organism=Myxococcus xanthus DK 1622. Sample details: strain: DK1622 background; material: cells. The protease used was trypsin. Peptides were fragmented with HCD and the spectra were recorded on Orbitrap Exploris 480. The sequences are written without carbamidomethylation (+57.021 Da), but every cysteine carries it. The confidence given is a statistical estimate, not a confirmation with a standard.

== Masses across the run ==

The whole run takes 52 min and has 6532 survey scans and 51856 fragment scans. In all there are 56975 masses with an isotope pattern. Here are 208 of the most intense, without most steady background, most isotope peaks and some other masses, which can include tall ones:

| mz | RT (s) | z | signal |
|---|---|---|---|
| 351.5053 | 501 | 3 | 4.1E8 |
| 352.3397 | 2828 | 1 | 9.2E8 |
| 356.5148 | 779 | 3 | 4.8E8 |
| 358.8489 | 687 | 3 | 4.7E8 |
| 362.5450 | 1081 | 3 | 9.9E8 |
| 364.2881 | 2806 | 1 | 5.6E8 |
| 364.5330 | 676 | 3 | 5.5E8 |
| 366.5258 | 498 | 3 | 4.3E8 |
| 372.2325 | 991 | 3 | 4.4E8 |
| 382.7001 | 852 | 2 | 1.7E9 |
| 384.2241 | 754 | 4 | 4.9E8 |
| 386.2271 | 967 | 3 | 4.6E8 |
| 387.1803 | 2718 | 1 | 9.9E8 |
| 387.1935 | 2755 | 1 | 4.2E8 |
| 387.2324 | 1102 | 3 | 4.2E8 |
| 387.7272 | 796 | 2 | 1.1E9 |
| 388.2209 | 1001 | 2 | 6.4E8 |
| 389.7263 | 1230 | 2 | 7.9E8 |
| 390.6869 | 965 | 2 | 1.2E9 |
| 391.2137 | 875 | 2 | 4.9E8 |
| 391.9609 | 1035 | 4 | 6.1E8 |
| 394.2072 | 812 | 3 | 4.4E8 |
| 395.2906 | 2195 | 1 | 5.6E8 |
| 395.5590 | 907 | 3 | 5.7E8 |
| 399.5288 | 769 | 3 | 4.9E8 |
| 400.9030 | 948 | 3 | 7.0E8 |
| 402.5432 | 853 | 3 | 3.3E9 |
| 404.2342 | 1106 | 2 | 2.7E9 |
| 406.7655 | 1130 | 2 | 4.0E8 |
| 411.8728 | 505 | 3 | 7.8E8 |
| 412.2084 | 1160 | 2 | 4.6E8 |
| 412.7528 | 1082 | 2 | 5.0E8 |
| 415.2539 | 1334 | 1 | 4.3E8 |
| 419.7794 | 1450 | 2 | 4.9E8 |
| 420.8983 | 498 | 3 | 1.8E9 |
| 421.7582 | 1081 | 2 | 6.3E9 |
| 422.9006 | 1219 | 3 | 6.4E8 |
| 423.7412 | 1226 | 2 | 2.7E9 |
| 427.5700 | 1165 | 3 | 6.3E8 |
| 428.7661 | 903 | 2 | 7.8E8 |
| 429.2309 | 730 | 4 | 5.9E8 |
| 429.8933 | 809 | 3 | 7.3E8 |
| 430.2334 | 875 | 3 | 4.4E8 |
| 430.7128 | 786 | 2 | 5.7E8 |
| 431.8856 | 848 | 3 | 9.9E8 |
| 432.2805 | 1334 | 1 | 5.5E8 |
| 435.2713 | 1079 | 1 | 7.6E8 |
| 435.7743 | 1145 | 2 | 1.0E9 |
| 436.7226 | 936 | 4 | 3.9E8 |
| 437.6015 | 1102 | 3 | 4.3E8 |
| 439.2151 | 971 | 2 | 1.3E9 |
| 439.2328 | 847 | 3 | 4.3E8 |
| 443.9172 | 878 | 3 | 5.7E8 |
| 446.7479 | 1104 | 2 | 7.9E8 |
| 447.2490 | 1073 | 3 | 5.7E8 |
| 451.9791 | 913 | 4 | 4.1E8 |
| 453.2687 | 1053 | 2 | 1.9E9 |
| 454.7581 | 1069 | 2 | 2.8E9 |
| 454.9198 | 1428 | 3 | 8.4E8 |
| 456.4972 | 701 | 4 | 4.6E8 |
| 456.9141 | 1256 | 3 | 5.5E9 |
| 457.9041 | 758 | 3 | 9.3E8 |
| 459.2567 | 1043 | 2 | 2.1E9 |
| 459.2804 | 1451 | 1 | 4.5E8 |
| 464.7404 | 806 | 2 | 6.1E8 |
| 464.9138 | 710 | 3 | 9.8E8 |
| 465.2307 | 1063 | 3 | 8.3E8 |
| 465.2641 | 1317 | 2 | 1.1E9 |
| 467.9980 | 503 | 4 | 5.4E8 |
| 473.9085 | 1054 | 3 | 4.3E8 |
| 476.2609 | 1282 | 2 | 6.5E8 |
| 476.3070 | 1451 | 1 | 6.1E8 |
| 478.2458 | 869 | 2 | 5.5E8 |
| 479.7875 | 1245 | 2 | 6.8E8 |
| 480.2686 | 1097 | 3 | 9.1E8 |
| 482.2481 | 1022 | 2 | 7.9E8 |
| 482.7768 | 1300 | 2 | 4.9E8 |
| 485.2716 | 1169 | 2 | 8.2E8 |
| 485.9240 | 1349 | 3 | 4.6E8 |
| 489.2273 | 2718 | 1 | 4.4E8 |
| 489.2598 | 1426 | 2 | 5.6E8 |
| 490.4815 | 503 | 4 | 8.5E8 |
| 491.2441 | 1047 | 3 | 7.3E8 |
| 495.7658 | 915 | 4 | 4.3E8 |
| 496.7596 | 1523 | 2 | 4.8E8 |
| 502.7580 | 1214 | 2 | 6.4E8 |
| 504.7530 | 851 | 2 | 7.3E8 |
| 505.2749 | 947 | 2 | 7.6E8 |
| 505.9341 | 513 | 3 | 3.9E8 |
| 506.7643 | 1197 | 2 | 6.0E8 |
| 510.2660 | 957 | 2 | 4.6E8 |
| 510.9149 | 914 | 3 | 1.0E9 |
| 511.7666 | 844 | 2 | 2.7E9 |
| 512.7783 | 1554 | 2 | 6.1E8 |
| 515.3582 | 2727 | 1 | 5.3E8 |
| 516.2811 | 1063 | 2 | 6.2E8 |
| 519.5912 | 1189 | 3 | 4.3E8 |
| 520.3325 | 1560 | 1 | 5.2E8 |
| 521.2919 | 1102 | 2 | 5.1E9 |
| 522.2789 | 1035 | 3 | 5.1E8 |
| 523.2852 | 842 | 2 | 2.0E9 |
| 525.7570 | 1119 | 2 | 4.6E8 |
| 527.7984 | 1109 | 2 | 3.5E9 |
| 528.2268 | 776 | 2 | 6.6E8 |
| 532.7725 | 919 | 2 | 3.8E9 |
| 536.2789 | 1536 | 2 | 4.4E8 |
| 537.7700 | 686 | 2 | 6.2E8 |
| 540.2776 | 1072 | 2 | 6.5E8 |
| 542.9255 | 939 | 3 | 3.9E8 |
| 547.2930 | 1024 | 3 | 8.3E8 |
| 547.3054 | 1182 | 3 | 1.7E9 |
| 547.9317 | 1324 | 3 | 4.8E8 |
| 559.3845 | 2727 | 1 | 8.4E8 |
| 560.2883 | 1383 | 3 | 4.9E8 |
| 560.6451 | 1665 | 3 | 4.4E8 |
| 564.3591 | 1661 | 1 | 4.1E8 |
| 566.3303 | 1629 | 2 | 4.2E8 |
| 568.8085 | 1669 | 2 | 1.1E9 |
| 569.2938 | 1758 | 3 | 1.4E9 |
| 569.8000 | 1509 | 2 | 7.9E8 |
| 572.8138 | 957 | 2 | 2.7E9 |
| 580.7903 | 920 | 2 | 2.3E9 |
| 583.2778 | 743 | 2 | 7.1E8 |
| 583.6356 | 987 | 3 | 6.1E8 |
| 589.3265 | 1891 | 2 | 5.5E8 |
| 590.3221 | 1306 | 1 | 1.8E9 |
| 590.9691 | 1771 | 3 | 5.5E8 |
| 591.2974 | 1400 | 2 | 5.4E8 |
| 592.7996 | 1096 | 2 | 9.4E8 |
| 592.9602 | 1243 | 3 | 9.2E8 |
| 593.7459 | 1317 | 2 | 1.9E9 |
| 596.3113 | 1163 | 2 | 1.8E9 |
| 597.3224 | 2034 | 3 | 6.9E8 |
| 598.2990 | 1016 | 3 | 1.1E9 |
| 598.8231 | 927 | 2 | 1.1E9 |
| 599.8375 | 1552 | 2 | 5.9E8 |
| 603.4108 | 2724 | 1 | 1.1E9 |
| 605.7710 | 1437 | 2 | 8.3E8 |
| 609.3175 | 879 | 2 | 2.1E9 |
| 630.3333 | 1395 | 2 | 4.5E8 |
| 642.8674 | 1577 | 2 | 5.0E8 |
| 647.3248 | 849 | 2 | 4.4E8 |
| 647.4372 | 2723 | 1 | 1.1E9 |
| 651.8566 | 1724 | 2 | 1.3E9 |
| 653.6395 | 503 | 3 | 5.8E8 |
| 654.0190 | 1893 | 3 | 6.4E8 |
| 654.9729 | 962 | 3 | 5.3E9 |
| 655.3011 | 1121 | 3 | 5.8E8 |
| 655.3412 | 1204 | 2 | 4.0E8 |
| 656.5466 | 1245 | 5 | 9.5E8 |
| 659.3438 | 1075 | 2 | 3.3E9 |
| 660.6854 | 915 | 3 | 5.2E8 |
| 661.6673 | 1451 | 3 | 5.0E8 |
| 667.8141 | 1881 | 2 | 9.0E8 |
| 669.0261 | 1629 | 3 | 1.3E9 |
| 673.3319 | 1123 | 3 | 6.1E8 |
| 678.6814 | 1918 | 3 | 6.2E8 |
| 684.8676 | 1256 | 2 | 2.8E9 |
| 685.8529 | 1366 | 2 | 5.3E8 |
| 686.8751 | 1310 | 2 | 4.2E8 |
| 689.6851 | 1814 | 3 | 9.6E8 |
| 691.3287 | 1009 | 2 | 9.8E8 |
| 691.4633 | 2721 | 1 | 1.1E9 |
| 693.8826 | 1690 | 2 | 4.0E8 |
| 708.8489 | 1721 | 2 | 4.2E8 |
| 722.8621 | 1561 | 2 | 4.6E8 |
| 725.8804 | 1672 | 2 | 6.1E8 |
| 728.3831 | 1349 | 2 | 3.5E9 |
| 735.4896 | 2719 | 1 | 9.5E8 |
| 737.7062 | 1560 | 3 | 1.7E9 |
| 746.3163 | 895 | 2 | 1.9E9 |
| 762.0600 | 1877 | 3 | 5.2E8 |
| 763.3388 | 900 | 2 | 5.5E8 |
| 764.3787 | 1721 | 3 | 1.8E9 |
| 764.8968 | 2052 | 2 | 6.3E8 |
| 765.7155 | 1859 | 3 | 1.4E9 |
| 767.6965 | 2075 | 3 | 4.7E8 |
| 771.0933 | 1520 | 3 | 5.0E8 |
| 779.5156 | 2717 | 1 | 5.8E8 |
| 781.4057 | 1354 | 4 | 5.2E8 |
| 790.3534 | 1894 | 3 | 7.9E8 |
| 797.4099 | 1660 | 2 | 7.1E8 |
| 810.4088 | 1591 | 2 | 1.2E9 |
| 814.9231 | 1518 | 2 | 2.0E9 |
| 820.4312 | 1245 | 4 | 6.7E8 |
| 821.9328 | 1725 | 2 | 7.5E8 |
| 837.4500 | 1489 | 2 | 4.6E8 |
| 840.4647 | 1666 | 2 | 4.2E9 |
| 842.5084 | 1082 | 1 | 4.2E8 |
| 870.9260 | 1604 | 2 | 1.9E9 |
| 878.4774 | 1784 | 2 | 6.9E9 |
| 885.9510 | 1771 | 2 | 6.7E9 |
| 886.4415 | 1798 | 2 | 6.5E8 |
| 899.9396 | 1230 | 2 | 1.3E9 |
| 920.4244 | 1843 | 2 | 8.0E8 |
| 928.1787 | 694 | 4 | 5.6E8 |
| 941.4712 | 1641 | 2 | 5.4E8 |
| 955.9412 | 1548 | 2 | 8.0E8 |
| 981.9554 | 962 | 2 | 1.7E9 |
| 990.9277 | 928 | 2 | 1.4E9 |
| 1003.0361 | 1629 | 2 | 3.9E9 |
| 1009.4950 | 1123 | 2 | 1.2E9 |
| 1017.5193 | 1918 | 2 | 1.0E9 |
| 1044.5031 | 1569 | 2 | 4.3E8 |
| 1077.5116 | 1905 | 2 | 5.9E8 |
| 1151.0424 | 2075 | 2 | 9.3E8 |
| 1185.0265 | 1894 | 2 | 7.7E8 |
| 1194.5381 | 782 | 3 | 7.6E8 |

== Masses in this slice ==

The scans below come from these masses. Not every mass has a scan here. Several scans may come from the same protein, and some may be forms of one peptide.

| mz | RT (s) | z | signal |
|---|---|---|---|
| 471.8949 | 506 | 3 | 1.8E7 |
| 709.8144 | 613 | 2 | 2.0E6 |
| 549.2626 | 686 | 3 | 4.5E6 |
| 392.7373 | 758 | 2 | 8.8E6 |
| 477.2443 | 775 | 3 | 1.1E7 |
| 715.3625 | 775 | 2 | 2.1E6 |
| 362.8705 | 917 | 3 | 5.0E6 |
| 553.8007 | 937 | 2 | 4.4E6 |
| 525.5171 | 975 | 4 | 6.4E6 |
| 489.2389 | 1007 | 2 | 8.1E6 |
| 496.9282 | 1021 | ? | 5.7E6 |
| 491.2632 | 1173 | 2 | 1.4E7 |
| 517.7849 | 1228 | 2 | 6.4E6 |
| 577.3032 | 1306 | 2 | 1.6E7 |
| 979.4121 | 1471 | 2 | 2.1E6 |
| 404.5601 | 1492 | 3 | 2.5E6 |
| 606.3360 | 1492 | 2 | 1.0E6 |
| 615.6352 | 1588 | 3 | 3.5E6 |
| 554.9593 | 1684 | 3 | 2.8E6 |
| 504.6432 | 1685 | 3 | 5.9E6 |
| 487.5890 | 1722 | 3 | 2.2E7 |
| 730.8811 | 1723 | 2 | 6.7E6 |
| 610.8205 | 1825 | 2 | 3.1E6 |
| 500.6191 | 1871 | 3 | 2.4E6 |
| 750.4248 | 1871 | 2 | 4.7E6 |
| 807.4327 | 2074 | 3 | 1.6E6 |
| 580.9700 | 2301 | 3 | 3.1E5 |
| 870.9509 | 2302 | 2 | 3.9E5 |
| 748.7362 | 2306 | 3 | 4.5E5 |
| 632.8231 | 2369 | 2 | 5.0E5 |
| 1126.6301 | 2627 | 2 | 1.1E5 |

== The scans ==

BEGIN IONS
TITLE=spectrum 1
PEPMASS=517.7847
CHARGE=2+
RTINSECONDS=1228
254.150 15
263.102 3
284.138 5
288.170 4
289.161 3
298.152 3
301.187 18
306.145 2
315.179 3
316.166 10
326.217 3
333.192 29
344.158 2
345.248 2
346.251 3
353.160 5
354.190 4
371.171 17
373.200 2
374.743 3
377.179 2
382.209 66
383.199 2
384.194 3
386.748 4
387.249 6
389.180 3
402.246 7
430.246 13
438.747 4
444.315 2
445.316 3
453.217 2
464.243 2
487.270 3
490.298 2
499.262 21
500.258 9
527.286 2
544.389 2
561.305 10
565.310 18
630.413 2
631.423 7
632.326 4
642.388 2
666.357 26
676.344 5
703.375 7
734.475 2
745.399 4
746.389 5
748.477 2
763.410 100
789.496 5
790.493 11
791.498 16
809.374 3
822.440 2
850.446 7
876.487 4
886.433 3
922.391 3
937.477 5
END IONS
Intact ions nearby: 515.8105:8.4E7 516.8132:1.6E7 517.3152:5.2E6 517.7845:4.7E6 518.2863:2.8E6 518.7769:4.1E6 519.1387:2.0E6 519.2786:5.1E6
Assignment: ASLPTYLNR - 99%
Protein: DNA 3'-5' helicase (MXAN_1992, Q1DAU6)
Peak annotations: 254.150: b3-H2O, 289.161: y2, 373.200: y6-H2O^2, 382.209: y6^2, 402.246: y3, 438.747: y7^2, 565.310: y4, 666.357: y5, 745.399: y6-H2O, 746.389: y6-NH3, 763.410: y6, 876.487: y7
Likely co-fragmented peptide: VSFAAPYPGK/2 at m/z 518.78, with 301.187: y3, 561.305: y5, 703.375: y7, 850.446: y8, 937.477: y9

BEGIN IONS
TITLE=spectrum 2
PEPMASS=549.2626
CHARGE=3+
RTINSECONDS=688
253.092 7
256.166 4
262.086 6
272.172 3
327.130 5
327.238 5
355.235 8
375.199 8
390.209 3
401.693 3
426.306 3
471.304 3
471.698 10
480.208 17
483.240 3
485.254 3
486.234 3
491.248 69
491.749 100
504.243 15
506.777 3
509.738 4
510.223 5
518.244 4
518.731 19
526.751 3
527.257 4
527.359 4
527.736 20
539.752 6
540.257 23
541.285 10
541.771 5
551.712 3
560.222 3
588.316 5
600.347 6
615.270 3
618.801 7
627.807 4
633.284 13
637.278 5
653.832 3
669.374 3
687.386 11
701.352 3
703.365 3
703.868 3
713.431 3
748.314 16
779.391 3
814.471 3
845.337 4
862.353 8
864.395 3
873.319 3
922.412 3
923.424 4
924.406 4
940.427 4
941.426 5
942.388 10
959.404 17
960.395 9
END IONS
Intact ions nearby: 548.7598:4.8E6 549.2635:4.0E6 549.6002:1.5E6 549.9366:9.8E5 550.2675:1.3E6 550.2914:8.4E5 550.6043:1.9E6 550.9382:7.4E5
Assignment: VKVVTCPNDEEEAR - 90%
Protein: DNA 3'-5' helicase (MXAN_1992, Q1DAU6)
Peak annotations: 327.130: int PND, 327.238: b3, 375.199: y3, 426.306: b4, 471.698: y8-NH3^2, 480.208: y8^2, 486.234: y4-H2O, 504.243: y4, 527.359: b5, 551.712: y9-NH3^2, 560.222: y9^2, 615.270: y5-H2O, 633.284: y5, 669.374: b6-H2O, 687.386: b6, 748.314: y6, 845.337: y7-NH3, 862.353: y7, 942.388: y8-NH3, 959.404: y8

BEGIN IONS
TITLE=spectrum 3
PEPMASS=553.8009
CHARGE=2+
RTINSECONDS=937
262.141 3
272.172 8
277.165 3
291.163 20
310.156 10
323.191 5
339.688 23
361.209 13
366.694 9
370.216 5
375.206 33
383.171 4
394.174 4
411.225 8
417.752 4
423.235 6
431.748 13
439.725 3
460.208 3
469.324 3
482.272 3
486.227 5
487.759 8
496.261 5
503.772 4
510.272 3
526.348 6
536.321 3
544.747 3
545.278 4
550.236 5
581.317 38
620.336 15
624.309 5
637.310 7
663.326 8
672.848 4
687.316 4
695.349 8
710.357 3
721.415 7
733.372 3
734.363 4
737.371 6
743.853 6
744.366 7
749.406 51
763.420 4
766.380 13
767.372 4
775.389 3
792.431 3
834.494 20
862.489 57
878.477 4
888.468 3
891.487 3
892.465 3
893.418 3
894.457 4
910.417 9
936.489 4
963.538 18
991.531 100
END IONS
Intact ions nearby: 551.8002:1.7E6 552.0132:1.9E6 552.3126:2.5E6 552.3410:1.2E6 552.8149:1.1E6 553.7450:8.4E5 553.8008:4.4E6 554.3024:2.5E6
Assignment: VAGIAASYQAR - 65%
Protein: Glycosyltransferase, MGT family (MXAN_0300, Q1DFJ3), if the peptide is right
Peak annotations: 545.278: parent-NH3^2, 624.309: y5, 695.349: y6, 766.380: y7, 936.489: y9

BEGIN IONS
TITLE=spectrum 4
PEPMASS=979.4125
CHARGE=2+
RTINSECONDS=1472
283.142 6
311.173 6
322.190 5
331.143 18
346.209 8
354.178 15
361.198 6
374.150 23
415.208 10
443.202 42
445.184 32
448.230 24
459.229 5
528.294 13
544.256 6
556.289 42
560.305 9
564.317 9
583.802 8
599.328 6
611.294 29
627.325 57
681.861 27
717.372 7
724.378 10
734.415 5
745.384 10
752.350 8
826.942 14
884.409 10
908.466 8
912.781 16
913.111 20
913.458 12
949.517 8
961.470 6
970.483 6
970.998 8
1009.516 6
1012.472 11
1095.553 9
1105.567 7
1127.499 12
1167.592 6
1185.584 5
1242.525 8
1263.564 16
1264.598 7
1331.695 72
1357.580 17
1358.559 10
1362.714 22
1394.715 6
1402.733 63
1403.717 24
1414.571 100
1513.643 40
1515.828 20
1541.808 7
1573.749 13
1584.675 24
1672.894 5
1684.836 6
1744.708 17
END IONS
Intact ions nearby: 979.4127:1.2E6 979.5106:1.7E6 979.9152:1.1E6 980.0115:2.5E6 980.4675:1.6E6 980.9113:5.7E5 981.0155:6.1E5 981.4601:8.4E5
Assignment: NVCAVGDDDQCIYSWR - 99%
Protein: DNA 3'-5' helicase (MXAN_1992, Q1DAU6)
Peak annotations: 331.143: int VCA, 361.198: y2, 374.150: b3, 445.184: b4, 448.230: y3, 544.256: b5, 611.294: y4, 724.378: y5, 884.409: y6, 1012.472: y7, 1127.499: y8, 1242.525: y9, 1414.571: y11, 1513.643: y12, 1584.675: y13, 1744.708: y14
Likely co-fragmented peptide: AAYHIAPEGVSQGLFAAQK/2 at m/z 979.51, with 346.209: y3, 443.202: b4, 556.289: b5, 564.317: y5, 627.325: b6, 949.517: y9, 1009.516: b10, 1331.695: y13, 1394.715: b14, 1402.733: y14, 1515.828: y15

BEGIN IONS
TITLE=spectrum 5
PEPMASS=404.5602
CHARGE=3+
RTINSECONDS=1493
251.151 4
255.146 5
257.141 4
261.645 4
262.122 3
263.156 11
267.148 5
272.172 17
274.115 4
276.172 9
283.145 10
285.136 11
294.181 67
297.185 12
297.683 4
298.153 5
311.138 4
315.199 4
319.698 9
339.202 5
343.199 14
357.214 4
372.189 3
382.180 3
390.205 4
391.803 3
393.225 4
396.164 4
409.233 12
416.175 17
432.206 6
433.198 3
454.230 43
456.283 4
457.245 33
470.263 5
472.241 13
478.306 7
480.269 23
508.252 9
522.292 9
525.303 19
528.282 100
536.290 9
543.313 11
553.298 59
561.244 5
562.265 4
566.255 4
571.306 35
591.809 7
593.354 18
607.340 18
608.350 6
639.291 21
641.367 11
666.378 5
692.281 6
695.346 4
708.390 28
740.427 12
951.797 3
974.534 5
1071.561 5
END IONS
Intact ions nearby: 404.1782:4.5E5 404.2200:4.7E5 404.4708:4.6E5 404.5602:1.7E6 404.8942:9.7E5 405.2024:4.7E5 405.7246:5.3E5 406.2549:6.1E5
Assignment: EVKDVIAYFK - 99%
Protein: DNA 3'-5' helicase (MXAN_1992, Q1DAU6)
Peak annotations: 276.172: y2-H2O, 283.145: int YF-CO, 294.181: y2, 311.138: int YF, 339.202: b3-H2O, 343.199: int VKD, 357.214: b3, 454.230: b4-H2O, 456.283: int KDVI, 457.245: y3, 472.241: b4, 528.282: y4, 543.313: a5, 553.298: b5-H2O, 571.306: b5, 641.367: y5, 666.378: b6-H2O, 740.427: y6

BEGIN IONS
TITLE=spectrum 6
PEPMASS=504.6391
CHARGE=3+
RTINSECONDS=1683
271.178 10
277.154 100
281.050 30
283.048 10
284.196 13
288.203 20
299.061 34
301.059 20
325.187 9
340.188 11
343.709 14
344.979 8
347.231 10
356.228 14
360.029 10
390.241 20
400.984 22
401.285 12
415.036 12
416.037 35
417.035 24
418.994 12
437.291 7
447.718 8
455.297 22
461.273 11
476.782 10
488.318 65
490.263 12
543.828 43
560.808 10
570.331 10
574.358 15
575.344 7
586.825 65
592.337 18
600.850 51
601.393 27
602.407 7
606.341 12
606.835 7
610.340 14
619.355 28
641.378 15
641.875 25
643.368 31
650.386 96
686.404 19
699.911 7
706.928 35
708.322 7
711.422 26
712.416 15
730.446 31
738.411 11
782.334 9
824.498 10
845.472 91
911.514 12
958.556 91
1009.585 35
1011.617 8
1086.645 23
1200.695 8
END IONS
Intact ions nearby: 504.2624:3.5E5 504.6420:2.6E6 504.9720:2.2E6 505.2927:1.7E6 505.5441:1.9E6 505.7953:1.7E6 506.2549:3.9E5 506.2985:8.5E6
Assignment: VIVNKLDEISLLR - 90%
Protein: DNA 3'-5' helicase (MXAN_1992, Q1DAU6)
Peak annotations: 271.178: y2-NH3, 288.203: y2, 356.228: int NKL, 401.285: y3, 455.297: int IVNK, 488.318: y4, 543.828: y9^2, 592.337: y10-NH3^2, 600.850: y10^2, 641.378: y11-H2O^2, 641.875: y11-NH3^2, 650.386: y11^2, 706.928: y12^2, 730.446: y6, 845.472: y7, 911.514: b8, 958.556: y8, 1086.645: y9, 1200.695: y10

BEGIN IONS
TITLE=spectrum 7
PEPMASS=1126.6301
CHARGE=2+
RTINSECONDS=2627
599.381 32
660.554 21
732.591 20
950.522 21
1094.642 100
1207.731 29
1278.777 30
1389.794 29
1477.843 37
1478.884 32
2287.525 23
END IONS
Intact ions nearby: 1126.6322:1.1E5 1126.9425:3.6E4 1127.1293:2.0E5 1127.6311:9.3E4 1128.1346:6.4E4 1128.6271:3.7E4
Assignment: TASGPFTLAQALPLADVPELLK - 60%
Protein: tRNA pseudouridine synthase B (truB, Q1DAM3), if the peptide is right
Peak annotations: 599.381: y5, 1094.642: y10, 1207.731: y11, 1278.777: y12, 1389.794: y13-NH3, 1477.843: y14

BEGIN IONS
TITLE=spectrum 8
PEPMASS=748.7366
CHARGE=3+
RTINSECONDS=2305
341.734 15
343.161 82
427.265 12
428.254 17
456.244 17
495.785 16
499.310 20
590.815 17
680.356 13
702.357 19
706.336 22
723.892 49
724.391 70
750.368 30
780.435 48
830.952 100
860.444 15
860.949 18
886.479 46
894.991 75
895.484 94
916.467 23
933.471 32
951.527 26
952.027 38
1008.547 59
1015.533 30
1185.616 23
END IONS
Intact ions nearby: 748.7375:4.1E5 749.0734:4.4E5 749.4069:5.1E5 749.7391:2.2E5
Assignment: VENLQTISAIADLVYDARPR - 90%
Protein: Carrier domain-containing protein (MXAN_4291, Q1D4F7)
Peak annotations: 343.161: b3, 428.254: a4, 456.244: b4, 499.310: y4, 723.892: y13^2, 724.391: y13^2 isotope, 780.435: y14^2, 830.952: y15^2, 886.479: y16-NH3^2, 894.991: y16^2, 951.527: y17^2, 952.027: y17^2 isotope, 1008.547: y18^2

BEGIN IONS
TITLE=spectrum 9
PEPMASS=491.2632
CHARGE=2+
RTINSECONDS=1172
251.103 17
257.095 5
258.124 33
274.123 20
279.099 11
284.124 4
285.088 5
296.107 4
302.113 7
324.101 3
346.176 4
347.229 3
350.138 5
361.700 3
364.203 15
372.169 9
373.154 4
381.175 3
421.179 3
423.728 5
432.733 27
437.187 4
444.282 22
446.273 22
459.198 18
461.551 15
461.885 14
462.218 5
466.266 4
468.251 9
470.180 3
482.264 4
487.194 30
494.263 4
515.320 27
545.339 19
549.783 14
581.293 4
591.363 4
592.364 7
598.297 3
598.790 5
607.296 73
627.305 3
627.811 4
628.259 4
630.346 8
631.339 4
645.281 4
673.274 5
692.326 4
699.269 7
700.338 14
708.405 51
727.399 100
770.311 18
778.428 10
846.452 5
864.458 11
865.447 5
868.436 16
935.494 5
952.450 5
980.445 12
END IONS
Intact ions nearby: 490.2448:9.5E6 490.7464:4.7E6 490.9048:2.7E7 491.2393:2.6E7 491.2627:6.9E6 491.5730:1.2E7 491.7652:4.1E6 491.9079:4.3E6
Assignment: LCYVGITR - 99%
Protein: DNA 3'-5' helicase (MXAN_1992, Q1DAU6)
Peak annotations: 274.123: b2, 437.187: b3, 446.273: y4, 545.339: y5, 708.405: y6, 868.436: y7
Likely co-fragmented peptide: AWDYAHPDAPLSK/3 at m/z 490.90, with 258.124: b2, 347.229: y3, 444.282: y4, 515.320: y5, 630.346: y6, 727.399: y7, 864.458: y8, 935.494: y9

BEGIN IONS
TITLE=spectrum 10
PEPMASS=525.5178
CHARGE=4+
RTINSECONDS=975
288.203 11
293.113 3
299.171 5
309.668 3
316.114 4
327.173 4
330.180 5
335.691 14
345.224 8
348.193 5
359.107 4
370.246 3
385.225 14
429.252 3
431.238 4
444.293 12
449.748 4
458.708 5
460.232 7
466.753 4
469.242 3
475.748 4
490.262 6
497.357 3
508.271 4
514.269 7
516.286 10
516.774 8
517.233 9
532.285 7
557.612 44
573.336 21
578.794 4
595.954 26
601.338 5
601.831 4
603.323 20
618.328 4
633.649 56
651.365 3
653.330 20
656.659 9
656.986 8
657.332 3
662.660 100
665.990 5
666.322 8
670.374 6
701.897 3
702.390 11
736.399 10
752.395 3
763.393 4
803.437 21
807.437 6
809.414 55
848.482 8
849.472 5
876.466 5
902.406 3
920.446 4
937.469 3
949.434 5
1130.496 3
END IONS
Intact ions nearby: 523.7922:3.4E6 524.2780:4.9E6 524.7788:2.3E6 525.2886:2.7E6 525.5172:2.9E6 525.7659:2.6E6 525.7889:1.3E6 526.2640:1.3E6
Assignment: LSLDTRQEEEEVPGANRR - 95%
Protein: DNA 3'-5' helicase (MXAN_1992, Q1DAU6)
Peak annotations: 335.691: y6^2, 385.225: y7^2, 449.748: y8^2, 514.269: y9^2, 557.612: y14^3, 578.794: y10^2, 595.954: y15^3, 633.649: y16^3, 662.660: y17^3, 670.374: y6
Likely co-fragmented peptide: EDAYEVAVR/2 at m/z 526.26, with 316.114: b3, 345.224: y3, 444.293: y4, 573.336: y5, 736.399: y6, 807.437: y7

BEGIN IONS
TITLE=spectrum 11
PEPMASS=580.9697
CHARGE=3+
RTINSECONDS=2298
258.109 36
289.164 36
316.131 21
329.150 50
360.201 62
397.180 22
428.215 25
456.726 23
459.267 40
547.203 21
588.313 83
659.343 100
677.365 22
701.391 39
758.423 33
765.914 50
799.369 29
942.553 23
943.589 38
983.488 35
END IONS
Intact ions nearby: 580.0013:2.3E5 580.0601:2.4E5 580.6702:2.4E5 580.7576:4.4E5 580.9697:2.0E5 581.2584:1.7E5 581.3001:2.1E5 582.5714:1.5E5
Assignment: VMGPDDALLAVAEVAGGR - 90%
Protein: tRNA pseudouridine synthase B (truB, Q1DAM3)
Peak annotations: 289.164: y3, 360.201: y4, 459.267: y5, 588.313: y6, 659.343: y7, 758.423: y8, 799.369: b8, 942.553: y10, 983.488: b10

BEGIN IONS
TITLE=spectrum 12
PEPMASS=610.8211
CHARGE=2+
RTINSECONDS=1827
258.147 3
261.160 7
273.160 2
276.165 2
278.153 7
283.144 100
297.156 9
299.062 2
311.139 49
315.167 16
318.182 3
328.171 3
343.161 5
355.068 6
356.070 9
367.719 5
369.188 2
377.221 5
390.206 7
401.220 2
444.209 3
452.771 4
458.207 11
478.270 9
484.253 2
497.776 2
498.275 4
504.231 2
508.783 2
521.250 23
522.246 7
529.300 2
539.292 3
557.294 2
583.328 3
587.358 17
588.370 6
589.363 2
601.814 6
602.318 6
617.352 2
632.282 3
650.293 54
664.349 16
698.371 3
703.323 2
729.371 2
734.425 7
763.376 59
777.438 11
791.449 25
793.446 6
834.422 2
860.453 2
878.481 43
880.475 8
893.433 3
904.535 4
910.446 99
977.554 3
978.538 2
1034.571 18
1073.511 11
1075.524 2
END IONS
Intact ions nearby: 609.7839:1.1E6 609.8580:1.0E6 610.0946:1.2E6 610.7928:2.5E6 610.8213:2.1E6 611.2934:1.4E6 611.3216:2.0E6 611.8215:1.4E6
Assignment: GEGVTLWTVMK - 99%
Protein: DNA 3'-5' helicase (MXAN_1992, Q1DAU6)
Peak annotations: 278.153: y2, 315.167: a4, 343.161: b4, 377.221: y3, 444.209: b5, 478.270: y4, 508.783: y9-H2O^2, 529.300: a6, 557.294: b6, 601.814: parent-H2O^2, 602.318: parent-H2O^2 isotope, 664.349: y5, 777.438: y6, 878.481: y7, 977.554: y8, 1034.571: y9

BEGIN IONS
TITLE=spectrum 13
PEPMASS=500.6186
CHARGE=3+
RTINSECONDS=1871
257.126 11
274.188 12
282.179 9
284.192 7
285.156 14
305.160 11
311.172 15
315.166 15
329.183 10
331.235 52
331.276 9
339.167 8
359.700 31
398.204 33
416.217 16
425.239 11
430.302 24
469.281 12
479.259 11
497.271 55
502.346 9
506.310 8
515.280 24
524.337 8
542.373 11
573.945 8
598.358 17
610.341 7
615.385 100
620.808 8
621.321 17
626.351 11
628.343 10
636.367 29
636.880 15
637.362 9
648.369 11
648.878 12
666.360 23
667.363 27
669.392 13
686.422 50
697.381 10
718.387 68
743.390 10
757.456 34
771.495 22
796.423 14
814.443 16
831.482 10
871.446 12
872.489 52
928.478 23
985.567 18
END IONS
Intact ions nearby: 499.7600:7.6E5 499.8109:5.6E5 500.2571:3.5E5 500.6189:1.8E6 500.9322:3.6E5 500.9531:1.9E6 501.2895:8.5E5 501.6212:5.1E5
Assignment: SVQTVLDAANAVIAK - 99%
Protein: DNA 3'-5' helicase (MXAN_1992, Q1DAU6)
Peak annotations: 257.126: int AAN, 285.156: int NAV, 311.172: int VQT-H2O, 315.166: b3, 329.183: int VQT, 331.235: y3, 398.204: b4-H2O, 416.217: b4, 430.302: y4, 497.271: b5-H2O, 515.280: b5, 598.358: y6-NH3, 615.385: y6, 648.369: y13-H2O^2, 669.392: y7-NH3, 686.422: y7, 743.390: b7, 757.456: y8, 796.423: b8-H2O, 814.443: b8, 872.489: y9, 985.567: y10

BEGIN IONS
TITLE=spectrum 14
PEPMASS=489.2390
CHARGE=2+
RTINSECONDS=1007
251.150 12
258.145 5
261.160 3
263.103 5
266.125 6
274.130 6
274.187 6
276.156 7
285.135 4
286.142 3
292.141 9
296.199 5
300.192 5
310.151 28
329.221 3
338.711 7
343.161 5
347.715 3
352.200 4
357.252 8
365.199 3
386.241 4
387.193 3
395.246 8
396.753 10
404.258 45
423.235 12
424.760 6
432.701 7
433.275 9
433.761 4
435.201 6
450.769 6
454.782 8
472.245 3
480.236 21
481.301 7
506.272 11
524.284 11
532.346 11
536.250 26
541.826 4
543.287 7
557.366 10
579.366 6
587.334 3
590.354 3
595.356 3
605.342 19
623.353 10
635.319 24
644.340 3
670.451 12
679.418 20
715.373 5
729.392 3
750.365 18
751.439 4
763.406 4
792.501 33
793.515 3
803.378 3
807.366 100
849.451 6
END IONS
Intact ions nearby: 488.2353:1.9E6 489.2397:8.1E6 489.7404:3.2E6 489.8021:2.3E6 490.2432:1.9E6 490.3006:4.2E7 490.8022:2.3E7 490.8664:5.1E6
Assignment: GIGDVTMER - 98%
Protein: DNA 3'-5' helicase (MXAN_1992, Q1DAU6)
Peak annotations: 286.142: int IGD, 343.161: b4, 435.201: y3, 480.236: parent-H2O^2, 536.250: y4, 635.319: y5, 807.366: y7

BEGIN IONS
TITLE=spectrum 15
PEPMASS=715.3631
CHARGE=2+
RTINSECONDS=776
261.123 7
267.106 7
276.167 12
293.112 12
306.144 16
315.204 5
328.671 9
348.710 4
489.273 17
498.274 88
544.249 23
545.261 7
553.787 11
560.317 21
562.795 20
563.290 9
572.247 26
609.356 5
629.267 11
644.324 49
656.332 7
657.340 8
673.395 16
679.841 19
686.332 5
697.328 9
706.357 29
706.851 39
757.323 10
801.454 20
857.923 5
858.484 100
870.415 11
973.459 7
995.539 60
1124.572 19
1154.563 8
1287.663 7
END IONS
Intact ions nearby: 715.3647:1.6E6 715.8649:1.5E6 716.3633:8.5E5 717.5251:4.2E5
Assignment: AAYEHGQLANVTR - 99%
Protein: DNA 3'-5' helicase (MXAN_1992, Q1DAU6)
Peak annotations: 276.167: y2, 293.112: int YE, 306.144: b3, 489.273: y4, 498.274: y9^2, 544.249: a5, 553.787: y10-H2O^2, 560.317: y5, 562.795: y10^2, 572.247: b5, 629.267: b6, 644.324: y11^2, 673.395: y6, 679.841: y12^2, 706.357: parent-H2O^2, 706.851: parent-NH3^2, 757.323: b7, 801.454: y7, 858.484: y8, 870.415: b8, 995.539: y9, 1124.572: y10, 1154.563: b11, 1287.663: y11

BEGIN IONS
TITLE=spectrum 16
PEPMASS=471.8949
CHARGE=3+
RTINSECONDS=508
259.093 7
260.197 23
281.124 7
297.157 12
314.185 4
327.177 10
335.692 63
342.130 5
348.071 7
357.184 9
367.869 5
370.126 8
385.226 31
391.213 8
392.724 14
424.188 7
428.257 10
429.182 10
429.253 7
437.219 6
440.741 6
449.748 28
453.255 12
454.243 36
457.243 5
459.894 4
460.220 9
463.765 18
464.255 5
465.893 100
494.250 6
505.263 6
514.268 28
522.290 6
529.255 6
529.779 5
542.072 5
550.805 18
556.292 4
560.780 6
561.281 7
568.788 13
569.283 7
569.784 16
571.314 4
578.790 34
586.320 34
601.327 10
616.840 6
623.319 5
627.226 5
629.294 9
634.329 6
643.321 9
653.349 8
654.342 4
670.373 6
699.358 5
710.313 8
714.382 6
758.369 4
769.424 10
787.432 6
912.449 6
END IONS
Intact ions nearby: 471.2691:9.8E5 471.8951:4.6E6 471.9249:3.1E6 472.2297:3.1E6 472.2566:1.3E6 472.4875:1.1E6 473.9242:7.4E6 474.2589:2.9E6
Against scan 10, the neutral mass is about 685.38 Da lighter. Recurring here: scan 10's y6, y6^2, y7^2, y8^2, y9^2 and y10^2.
Assignment: QEEEEVPGANRR - 99%
Protein: DNA 3'-5' helicase (MXAN_1992, Q1DAU6)
Peak annotations: 259.093: int EE, 327.177: y6-NH3^2, 335.692: y6^2, 370.126: b3-NH3, 385.226: y7^2, 440.741: y8-H2O^2, 449.748: y8^2, 465.893: parent-H2O^3, 505.263: y9-H2O^2, 514.268: y9^2, 556.292: y5-NH3, 569.784: y10-H2O^2, 578.790: y10^2, 627.226: b5-H2O, 653.349: y6-NH3, 670.373: y6

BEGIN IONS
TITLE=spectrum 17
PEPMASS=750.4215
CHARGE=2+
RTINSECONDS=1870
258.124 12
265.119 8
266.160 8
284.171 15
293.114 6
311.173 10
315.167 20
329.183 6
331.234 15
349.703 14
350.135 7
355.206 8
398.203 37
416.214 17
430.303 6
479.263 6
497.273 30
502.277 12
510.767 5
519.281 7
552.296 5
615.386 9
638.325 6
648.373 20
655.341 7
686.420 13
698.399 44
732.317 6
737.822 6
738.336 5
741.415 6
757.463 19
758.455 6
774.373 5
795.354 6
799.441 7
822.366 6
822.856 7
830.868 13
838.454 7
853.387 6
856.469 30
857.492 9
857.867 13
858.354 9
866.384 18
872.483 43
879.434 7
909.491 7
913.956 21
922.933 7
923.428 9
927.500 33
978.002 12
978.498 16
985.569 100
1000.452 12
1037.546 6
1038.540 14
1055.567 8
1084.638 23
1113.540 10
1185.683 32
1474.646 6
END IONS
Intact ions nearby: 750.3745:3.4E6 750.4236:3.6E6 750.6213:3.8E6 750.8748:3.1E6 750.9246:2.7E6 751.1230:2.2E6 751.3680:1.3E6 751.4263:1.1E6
The same neutral mass as scan 13, in a different charge state and at about the same time. The peaks in common include that scan's b4, y3, y4, y6, y7, y8, y9 and y10.
Assignment: SVQTVLDAANAVIAK - 99%
Protein: DNA 3'-5' helicase (MXAN_1992, Q1DAU6)
Peak annotations: 311.173: int VQT-H2O, 315.167: b3, 329.183: int VQT, 331.234: y3, 398.203: b4-H2O, 416.214: b4, 430.303: y4, 497.273: b5-H2O, 615.386: y6, 648.373: y13-H2O^2, 686.420: y7, 698.399: y14-NH3^2, 741.415: parent-H2O^2, 757.463: y8, 872.483: y9, 985.569: y10, 1084.638: y11, 1185.683: y12
Likely co-fragmented peptide: WASCNIFSTQDHAAAALVQAGTPVFAHK/4 at m/z 750.37, with 258.124: b2, 284.171: y2, 502.277: y4, 732.317: b6, 799.441: y7, 856.469: y8, 927.500: y9, 1055.567: y10

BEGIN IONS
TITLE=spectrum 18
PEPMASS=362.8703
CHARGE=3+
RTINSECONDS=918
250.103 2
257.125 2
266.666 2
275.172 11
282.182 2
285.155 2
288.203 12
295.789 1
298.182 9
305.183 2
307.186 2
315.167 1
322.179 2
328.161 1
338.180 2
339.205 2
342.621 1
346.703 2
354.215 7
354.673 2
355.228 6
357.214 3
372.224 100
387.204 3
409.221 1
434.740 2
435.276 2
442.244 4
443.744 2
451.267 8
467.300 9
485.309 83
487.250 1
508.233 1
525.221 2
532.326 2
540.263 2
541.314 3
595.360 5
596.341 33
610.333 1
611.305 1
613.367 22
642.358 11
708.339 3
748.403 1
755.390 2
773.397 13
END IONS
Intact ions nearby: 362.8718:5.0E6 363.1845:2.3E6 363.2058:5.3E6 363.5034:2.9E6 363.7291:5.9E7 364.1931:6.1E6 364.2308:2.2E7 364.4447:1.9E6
Assignment: VTLMTVHASK - 90%
Protein: DNA 3'-5' helicase (MXAN_1992, Q1DAU6)
Peak annotations: 305.183: y3, 387.204: y7^2, 434.740: y8-H2O^2, 442.244: y4, 443.744: y8^2, 541.314: y5, 642.358: y6, 755.390: y7-H2O, 773.397: y7
Likely co-fragmented peptide: LQIPAGK/2 at m/z 363.73, with 275.172: y3, 372.224: y4, 485.309: y5, 613.367: y6

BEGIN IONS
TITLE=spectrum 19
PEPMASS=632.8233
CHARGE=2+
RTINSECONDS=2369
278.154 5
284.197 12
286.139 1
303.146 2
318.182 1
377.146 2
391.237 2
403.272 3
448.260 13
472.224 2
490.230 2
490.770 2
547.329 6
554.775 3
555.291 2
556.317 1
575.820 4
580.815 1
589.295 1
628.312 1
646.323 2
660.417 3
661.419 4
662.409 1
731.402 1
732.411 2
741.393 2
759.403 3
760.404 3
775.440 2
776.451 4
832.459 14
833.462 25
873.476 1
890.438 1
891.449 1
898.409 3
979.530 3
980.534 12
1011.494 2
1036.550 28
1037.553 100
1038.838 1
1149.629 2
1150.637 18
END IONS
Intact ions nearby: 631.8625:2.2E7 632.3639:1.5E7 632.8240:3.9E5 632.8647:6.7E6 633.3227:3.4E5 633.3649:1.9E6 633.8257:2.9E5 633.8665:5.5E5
Assignment: no reliable match
Part of the spectrum fits: ILGFGDIVGLMK/2 at m/z 631.86, with 278.154: y2, 284.197: b3, 391.237: y3, 448.260: y4, 547.329: y5, 775.440: y7, 832.459: y8, 979.530: y9, 1036.550: y10, 1149.629: y11

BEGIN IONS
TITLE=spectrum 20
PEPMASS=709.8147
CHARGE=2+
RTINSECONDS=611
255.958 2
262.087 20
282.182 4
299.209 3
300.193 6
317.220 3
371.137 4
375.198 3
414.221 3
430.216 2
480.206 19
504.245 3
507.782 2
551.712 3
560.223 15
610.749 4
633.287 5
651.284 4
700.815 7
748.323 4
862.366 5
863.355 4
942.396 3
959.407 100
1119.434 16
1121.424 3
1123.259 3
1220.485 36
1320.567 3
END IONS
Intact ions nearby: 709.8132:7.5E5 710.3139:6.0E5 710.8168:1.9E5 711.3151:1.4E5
Compared with scan 2, the neutral mass is about 227.15 Da lighter. The peaks in common include scan 2's y3, y4, y5, y6, y7, y8, y8^2 and y9^2.
Assignment: VVTCPNDEEEAR - 99%
Protein: DNA 3'-5' helicase (MXAN_1992, Q1DAU6)
Peak annotations: 262.087: int TC, 282.182: b3-H2O, 300.193: b3, 375.198: y3, 480.206: y8^2, 504.245: y4, 551.712: y9-NH3^2, 560.223: y9^2, 610.749: y10^2, 633.287: y5, 651.284: y11-H2O^2, 700.815: parent-H2O^2, 748.323: y6, 862.366: y7, 942.396: y8-NH3, 959.407: y8, 1119.434: y9, 1220.485: y10

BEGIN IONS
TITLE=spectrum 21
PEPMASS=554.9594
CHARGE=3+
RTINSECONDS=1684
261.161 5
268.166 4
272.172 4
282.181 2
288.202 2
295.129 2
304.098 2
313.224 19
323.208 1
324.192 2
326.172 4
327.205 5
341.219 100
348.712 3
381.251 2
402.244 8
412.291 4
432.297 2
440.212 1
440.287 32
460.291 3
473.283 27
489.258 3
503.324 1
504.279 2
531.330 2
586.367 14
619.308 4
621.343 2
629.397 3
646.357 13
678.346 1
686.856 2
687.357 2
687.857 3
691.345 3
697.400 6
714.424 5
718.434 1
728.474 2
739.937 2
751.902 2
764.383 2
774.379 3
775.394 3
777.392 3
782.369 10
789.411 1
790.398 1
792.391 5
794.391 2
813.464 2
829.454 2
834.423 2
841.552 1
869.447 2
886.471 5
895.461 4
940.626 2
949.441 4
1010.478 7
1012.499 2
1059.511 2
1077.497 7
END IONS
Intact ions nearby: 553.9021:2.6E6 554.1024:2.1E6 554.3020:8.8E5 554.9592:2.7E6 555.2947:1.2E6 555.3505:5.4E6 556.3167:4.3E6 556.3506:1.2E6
Assignment: KFAIADMGDQLANIR - 99%
Protein: DNA 3'-5' helicase (MXAN_1992, Q1DAU6)
Peak annotations: 288.202: y2, 402.244: y3, 432.297: a4, 460.291: b4, 473.283: y4, 531.330: b5, 586.367: y5, 646.357: b6, 697.400: y6-NH3, 714.424: y6, 777.392: b7, 829.454: y7, 834.423: b8, 869.447: y8-NH3, 886.471: y8, 949.441: b9, 1077.497: b10

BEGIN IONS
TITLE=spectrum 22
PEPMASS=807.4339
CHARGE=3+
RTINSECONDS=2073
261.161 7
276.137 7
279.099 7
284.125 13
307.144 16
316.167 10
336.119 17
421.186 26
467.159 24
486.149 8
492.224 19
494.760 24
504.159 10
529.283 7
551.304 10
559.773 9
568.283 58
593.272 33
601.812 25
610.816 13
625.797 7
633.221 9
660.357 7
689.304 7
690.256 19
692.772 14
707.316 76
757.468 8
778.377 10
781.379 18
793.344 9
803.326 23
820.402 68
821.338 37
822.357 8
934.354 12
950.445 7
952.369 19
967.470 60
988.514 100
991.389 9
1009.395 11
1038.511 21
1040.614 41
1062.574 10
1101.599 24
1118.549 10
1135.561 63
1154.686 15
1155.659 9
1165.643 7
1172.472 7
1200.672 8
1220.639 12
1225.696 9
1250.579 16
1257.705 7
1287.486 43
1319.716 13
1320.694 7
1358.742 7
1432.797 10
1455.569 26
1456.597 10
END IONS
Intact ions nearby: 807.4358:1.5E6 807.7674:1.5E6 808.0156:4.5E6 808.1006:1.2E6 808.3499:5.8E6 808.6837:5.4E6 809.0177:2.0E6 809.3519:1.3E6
Assignment: VGHTGTLDPLATGVLPLCLGEATK - 90%
Protein: tRNA pseudouridine synthase B (truB, Q1DAM3)
Peak annotations: 494.760: y9^2, 551.304: y10^2, 601.812: b13-H2O^2, 610.816: b13^2, 660.357: b14^2, 778.377: y7, 781.379: b8, 988.514: y9, 1062.574: b11, 1101.599: y10, 1200.672: y11, 1220.639: b13, 1257.705: y12, 1319.716: b14, 1358.742: y13, 1432.797: b15
Likely co-fragmented peptide: TGDDDFGLMGYDPAFLNTANCK/3 at m/z 808.02, with 307.144: y2, 421.186: y3, 492.224: y4, 504.159: b5, 593.272: y5, 707.316: y6, 820.402: y7, 821.338: b8, 967.470: y8, 1009.395: b10, 1038.511: y9, 1135.561: y10, 1287.486: b12

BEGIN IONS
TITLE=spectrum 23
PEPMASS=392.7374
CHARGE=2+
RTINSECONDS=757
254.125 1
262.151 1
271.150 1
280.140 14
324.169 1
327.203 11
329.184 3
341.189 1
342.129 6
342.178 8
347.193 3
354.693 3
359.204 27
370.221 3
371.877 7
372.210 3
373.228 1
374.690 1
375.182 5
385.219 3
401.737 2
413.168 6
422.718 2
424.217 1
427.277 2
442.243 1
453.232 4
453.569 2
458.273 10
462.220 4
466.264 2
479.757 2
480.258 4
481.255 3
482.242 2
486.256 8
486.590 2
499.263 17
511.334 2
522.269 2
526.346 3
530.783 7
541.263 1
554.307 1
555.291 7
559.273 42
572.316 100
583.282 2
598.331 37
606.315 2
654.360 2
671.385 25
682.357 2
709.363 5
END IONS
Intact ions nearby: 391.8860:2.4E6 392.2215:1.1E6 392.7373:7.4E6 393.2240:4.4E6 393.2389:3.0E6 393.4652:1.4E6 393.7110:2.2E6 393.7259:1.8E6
Assignment: IVNVPSR - 99%
Protein: DNA 3'-5' helicase (MXAN_1992, Q1DAU6)
Peak annotations: 262.151: y2, 327.203: b3, 342.178: y3-NH3, 359.204: y3, 458.273: y4, 554.307: y5-H2O, 555.291: y5-NH3, 572.316: y5, 654.360: y6-NH3, 671.385: y6

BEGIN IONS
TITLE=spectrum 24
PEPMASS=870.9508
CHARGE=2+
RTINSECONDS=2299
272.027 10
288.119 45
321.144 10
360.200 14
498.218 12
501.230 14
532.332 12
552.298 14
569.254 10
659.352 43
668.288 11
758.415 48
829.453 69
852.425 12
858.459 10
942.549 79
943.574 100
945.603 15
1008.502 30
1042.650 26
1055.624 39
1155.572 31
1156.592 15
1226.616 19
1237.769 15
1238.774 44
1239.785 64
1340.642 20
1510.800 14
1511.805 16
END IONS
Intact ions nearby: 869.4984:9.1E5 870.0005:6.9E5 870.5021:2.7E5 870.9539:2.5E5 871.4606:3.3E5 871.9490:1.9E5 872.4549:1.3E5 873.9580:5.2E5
The same neutral mass as scan 11, at another charge and at about the same time. Shared peaks include that scan's y4, y7, y8 and y10.
Assignment: VMGPDDALLAVAEVAGGR - 90%
Protein: tRNA pseudouridine synthase B (truB, Q1DAM3)
Peak annotations: 360.200: y4, 659.352: y7, 758.415: y8, 829.453: y9, 942.549: y10, 1055.624: y11, 1510.800: y16, 1511.805: y16 isotope
Likely co-fragmented peptide: SEALNAFGNDAVYIEK/2 at m/z 870.93, with 288.119: b3, 1008.502: y9, 1155.572: y10, 1226.616: y11

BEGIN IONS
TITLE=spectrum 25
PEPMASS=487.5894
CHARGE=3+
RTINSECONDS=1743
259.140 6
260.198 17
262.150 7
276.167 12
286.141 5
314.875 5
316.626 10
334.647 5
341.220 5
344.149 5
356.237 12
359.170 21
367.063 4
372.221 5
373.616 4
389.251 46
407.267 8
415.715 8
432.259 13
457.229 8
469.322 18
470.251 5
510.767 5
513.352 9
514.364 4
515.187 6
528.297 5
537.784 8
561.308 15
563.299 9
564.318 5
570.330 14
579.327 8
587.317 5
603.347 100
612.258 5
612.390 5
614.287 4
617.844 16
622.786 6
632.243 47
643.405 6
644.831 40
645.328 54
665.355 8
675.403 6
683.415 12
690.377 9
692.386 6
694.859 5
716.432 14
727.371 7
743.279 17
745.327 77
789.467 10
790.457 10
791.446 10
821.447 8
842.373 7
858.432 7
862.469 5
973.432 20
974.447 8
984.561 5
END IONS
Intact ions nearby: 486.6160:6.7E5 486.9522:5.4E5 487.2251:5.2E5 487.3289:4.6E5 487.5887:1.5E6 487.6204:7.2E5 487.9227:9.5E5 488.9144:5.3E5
Assignment: MNRDDLLDVLTR - 99%
Protein: Carrier domain-containing protein (MXAN_4291, Q1D4F7)
Peak annotations: 259.140: y2-NH3, 276.167: y2, 316.626: b5^2, 372.221: y3-NH3, 389.251: y3, 457.229: int DDLL, 603.347: y5, 632.243: b5, 665.355: y11^2, 716.432: y6, 745.327: b6, 973.432: b8

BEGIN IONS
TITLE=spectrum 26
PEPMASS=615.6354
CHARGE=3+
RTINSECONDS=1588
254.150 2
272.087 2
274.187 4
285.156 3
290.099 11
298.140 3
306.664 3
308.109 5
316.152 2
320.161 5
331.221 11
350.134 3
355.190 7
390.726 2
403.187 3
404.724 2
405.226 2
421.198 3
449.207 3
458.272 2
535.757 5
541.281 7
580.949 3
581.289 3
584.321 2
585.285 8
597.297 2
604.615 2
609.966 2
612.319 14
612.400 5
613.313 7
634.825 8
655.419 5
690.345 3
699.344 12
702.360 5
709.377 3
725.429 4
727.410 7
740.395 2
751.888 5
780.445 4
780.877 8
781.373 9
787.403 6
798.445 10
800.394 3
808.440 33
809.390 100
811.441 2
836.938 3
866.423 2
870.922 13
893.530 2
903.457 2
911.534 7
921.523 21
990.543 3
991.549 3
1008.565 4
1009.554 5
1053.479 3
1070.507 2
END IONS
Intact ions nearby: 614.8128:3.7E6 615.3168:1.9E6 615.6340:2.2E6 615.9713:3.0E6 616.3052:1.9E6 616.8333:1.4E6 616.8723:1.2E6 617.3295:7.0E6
Assignment: NIGYEVVGGSEFFDRR - 99%
Protein: DNA 3'-5' helicase (MXAN_1992, Q1DAU6)
Peak annotations: 285.156: b3, 331.221: y2, 350.134: int GYE, 449.207: int GYEV, 535.757: y9^2, 585.285: y10^2, 609.966: parent-NH3^3, 634.825: y11^2, 690.345: y12-H2O^2, 699.344: y12^2, 780.877: y13^2, 781.373: y13^2 isotope, 809.390: y14^2, 1053.479: y9-NH3, 1070.507: y9

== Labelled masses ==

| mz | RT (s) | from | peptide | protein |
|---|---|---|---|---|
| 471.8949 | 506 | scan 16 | QEEEEVPGANRR | DNA 3'-5' helicase (Q1DAU6) |
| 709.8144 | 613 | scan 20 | VVTCPNDEEEAR | DNA 3'-5' helicase (Q1DAU6) |
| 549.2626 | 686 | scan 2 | VKVVTCPNDEEEAR | DNA 3'-5' helicase (Q1DAU6) |
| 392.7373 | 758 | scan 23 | IVNVPSR | DNA 3'-5' helicase (Q1DAU6) |
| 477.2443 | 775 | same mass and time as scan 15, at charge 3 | AAYEHGQLANVTR | DNA 3'-5' helicase (Q1DAU6) |
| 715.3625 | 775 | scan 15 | AAYEHGQLANVTR | DNA 3'-5' helicase (Q1DAU6) |
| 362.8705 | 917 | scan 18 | VTLMTVHASK | DNA 3'-5' helicase (Q1DAU6) |
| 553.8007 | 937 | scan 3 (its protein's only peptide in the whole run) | VAGIAASYQAR (uncertain) | Glycosyltransferase, MGT family (Q1DFJ3), if the peptide is right (rests on one peptide) |
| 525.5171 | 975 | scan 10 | LSLDTRQEEEEVPGANRR | DNA 3'-5' helicase (Q1DAU6) |
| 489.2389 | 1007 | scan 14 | GIGDVTMER | DNA 3'-5' helicase (Q1DAU6) |
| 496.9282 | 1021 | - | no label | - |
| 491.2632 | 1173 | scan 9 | LCYVGITR | DNA 3'-5' helicase (Q1DAU6) |
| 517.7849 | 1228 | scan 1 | ASLPTYLNR | DNA 3'-5' helicase (Q1DAU6) |
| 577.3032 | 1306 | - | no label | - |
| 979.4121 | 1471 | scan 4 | NVCAVGDDDQCIYSWR | DNA 3'-5' helicase (Q1DAU6) |
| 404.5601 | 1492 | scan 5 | EVKDVIAYFK | DNA 3'-5' helicase (Q1DAU6) |
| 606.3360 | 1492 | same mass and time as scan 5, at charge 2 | EVKDVIAYFK | DNA 3'-5' helicase (Q1DAU6) |
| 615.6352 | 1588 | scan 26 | NIGYEVVGGSEFFDRR | DNA 3'-5' helicase (Q1DAU6) |
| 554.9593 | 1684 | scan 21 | KFAIADMGDQLANIR | DNA 3'-5' helicase (Q1DAU6) |
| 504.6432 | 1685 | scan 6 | VIVNKLDEISLLR | DNA 3'-5' helicase (Q1DAU6) |
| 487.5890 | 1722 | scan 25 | MNRDDLLDVLTR | Carrier domain-containing protein (Q1D4F7) |
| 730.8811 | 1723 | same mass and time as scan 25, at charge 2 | MNRDDLLDVLTR | Carrier domain-containing protein (Q1D4F7) |
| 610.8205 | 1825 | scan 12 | GEGVTLWTVMK | DNA 3'-5' helicase (Q1DAU6) |
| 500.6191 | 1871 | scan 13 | SVQTVLDAANAVIAK | DNA 3'-5' helicase (Q1DAU6) |
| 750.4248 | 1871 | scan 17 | SVQTVLDAANAVIAK | DNA 3'-5' helicase (Q1DAU6) |
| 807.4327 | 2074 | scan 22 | VGHTGTLDPLATGVLPLCLGEATK | truB |
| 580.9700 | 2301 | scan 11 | VMGPDDALLAVAEVAGGR | truB |
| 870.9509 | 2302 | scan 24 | VMGPDDALLAVAEVAGGR | truB |
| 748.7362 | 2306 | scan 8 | VENLQTISAIADLVYDARPR | Carrier domain-containing protein (Q1D4F7) |
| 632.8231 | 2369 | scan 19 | no label | - |
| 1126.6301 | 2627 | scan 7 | TASGPFTLAQALPLADVPELLK (uncertain) | truB, if the peptide is right |

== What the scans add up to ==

- Scans 1, 2, 4, 5, 6, 9, 10, 12, 13, 14, 15, 16, 17, 18, 20, 21, 23 and 26: 17 peptides of DNA 3'-5' helicase (MXAN_1992, Q1DAU6). These scans cover residues 108-122, 241-256, 284-298, 317-330, 370-424, 431-441, 469-481, 528-564 and 599-606 of its 691 residues.
- Scans 8 and 25: 2 peptides of Carrier domain-containing protein (MXAN_4291, Q1D4F7). These scans cover residues 1-12 and 65-84 of its 86 residues.
- Scans 11, 22 and 24: 2 peptides of tRNA pseudouridine synthase B (truB, Q1DAM3). These scans cover residues 31-54 and 264-281 of its 289 residues. Scan 7 may belong here too.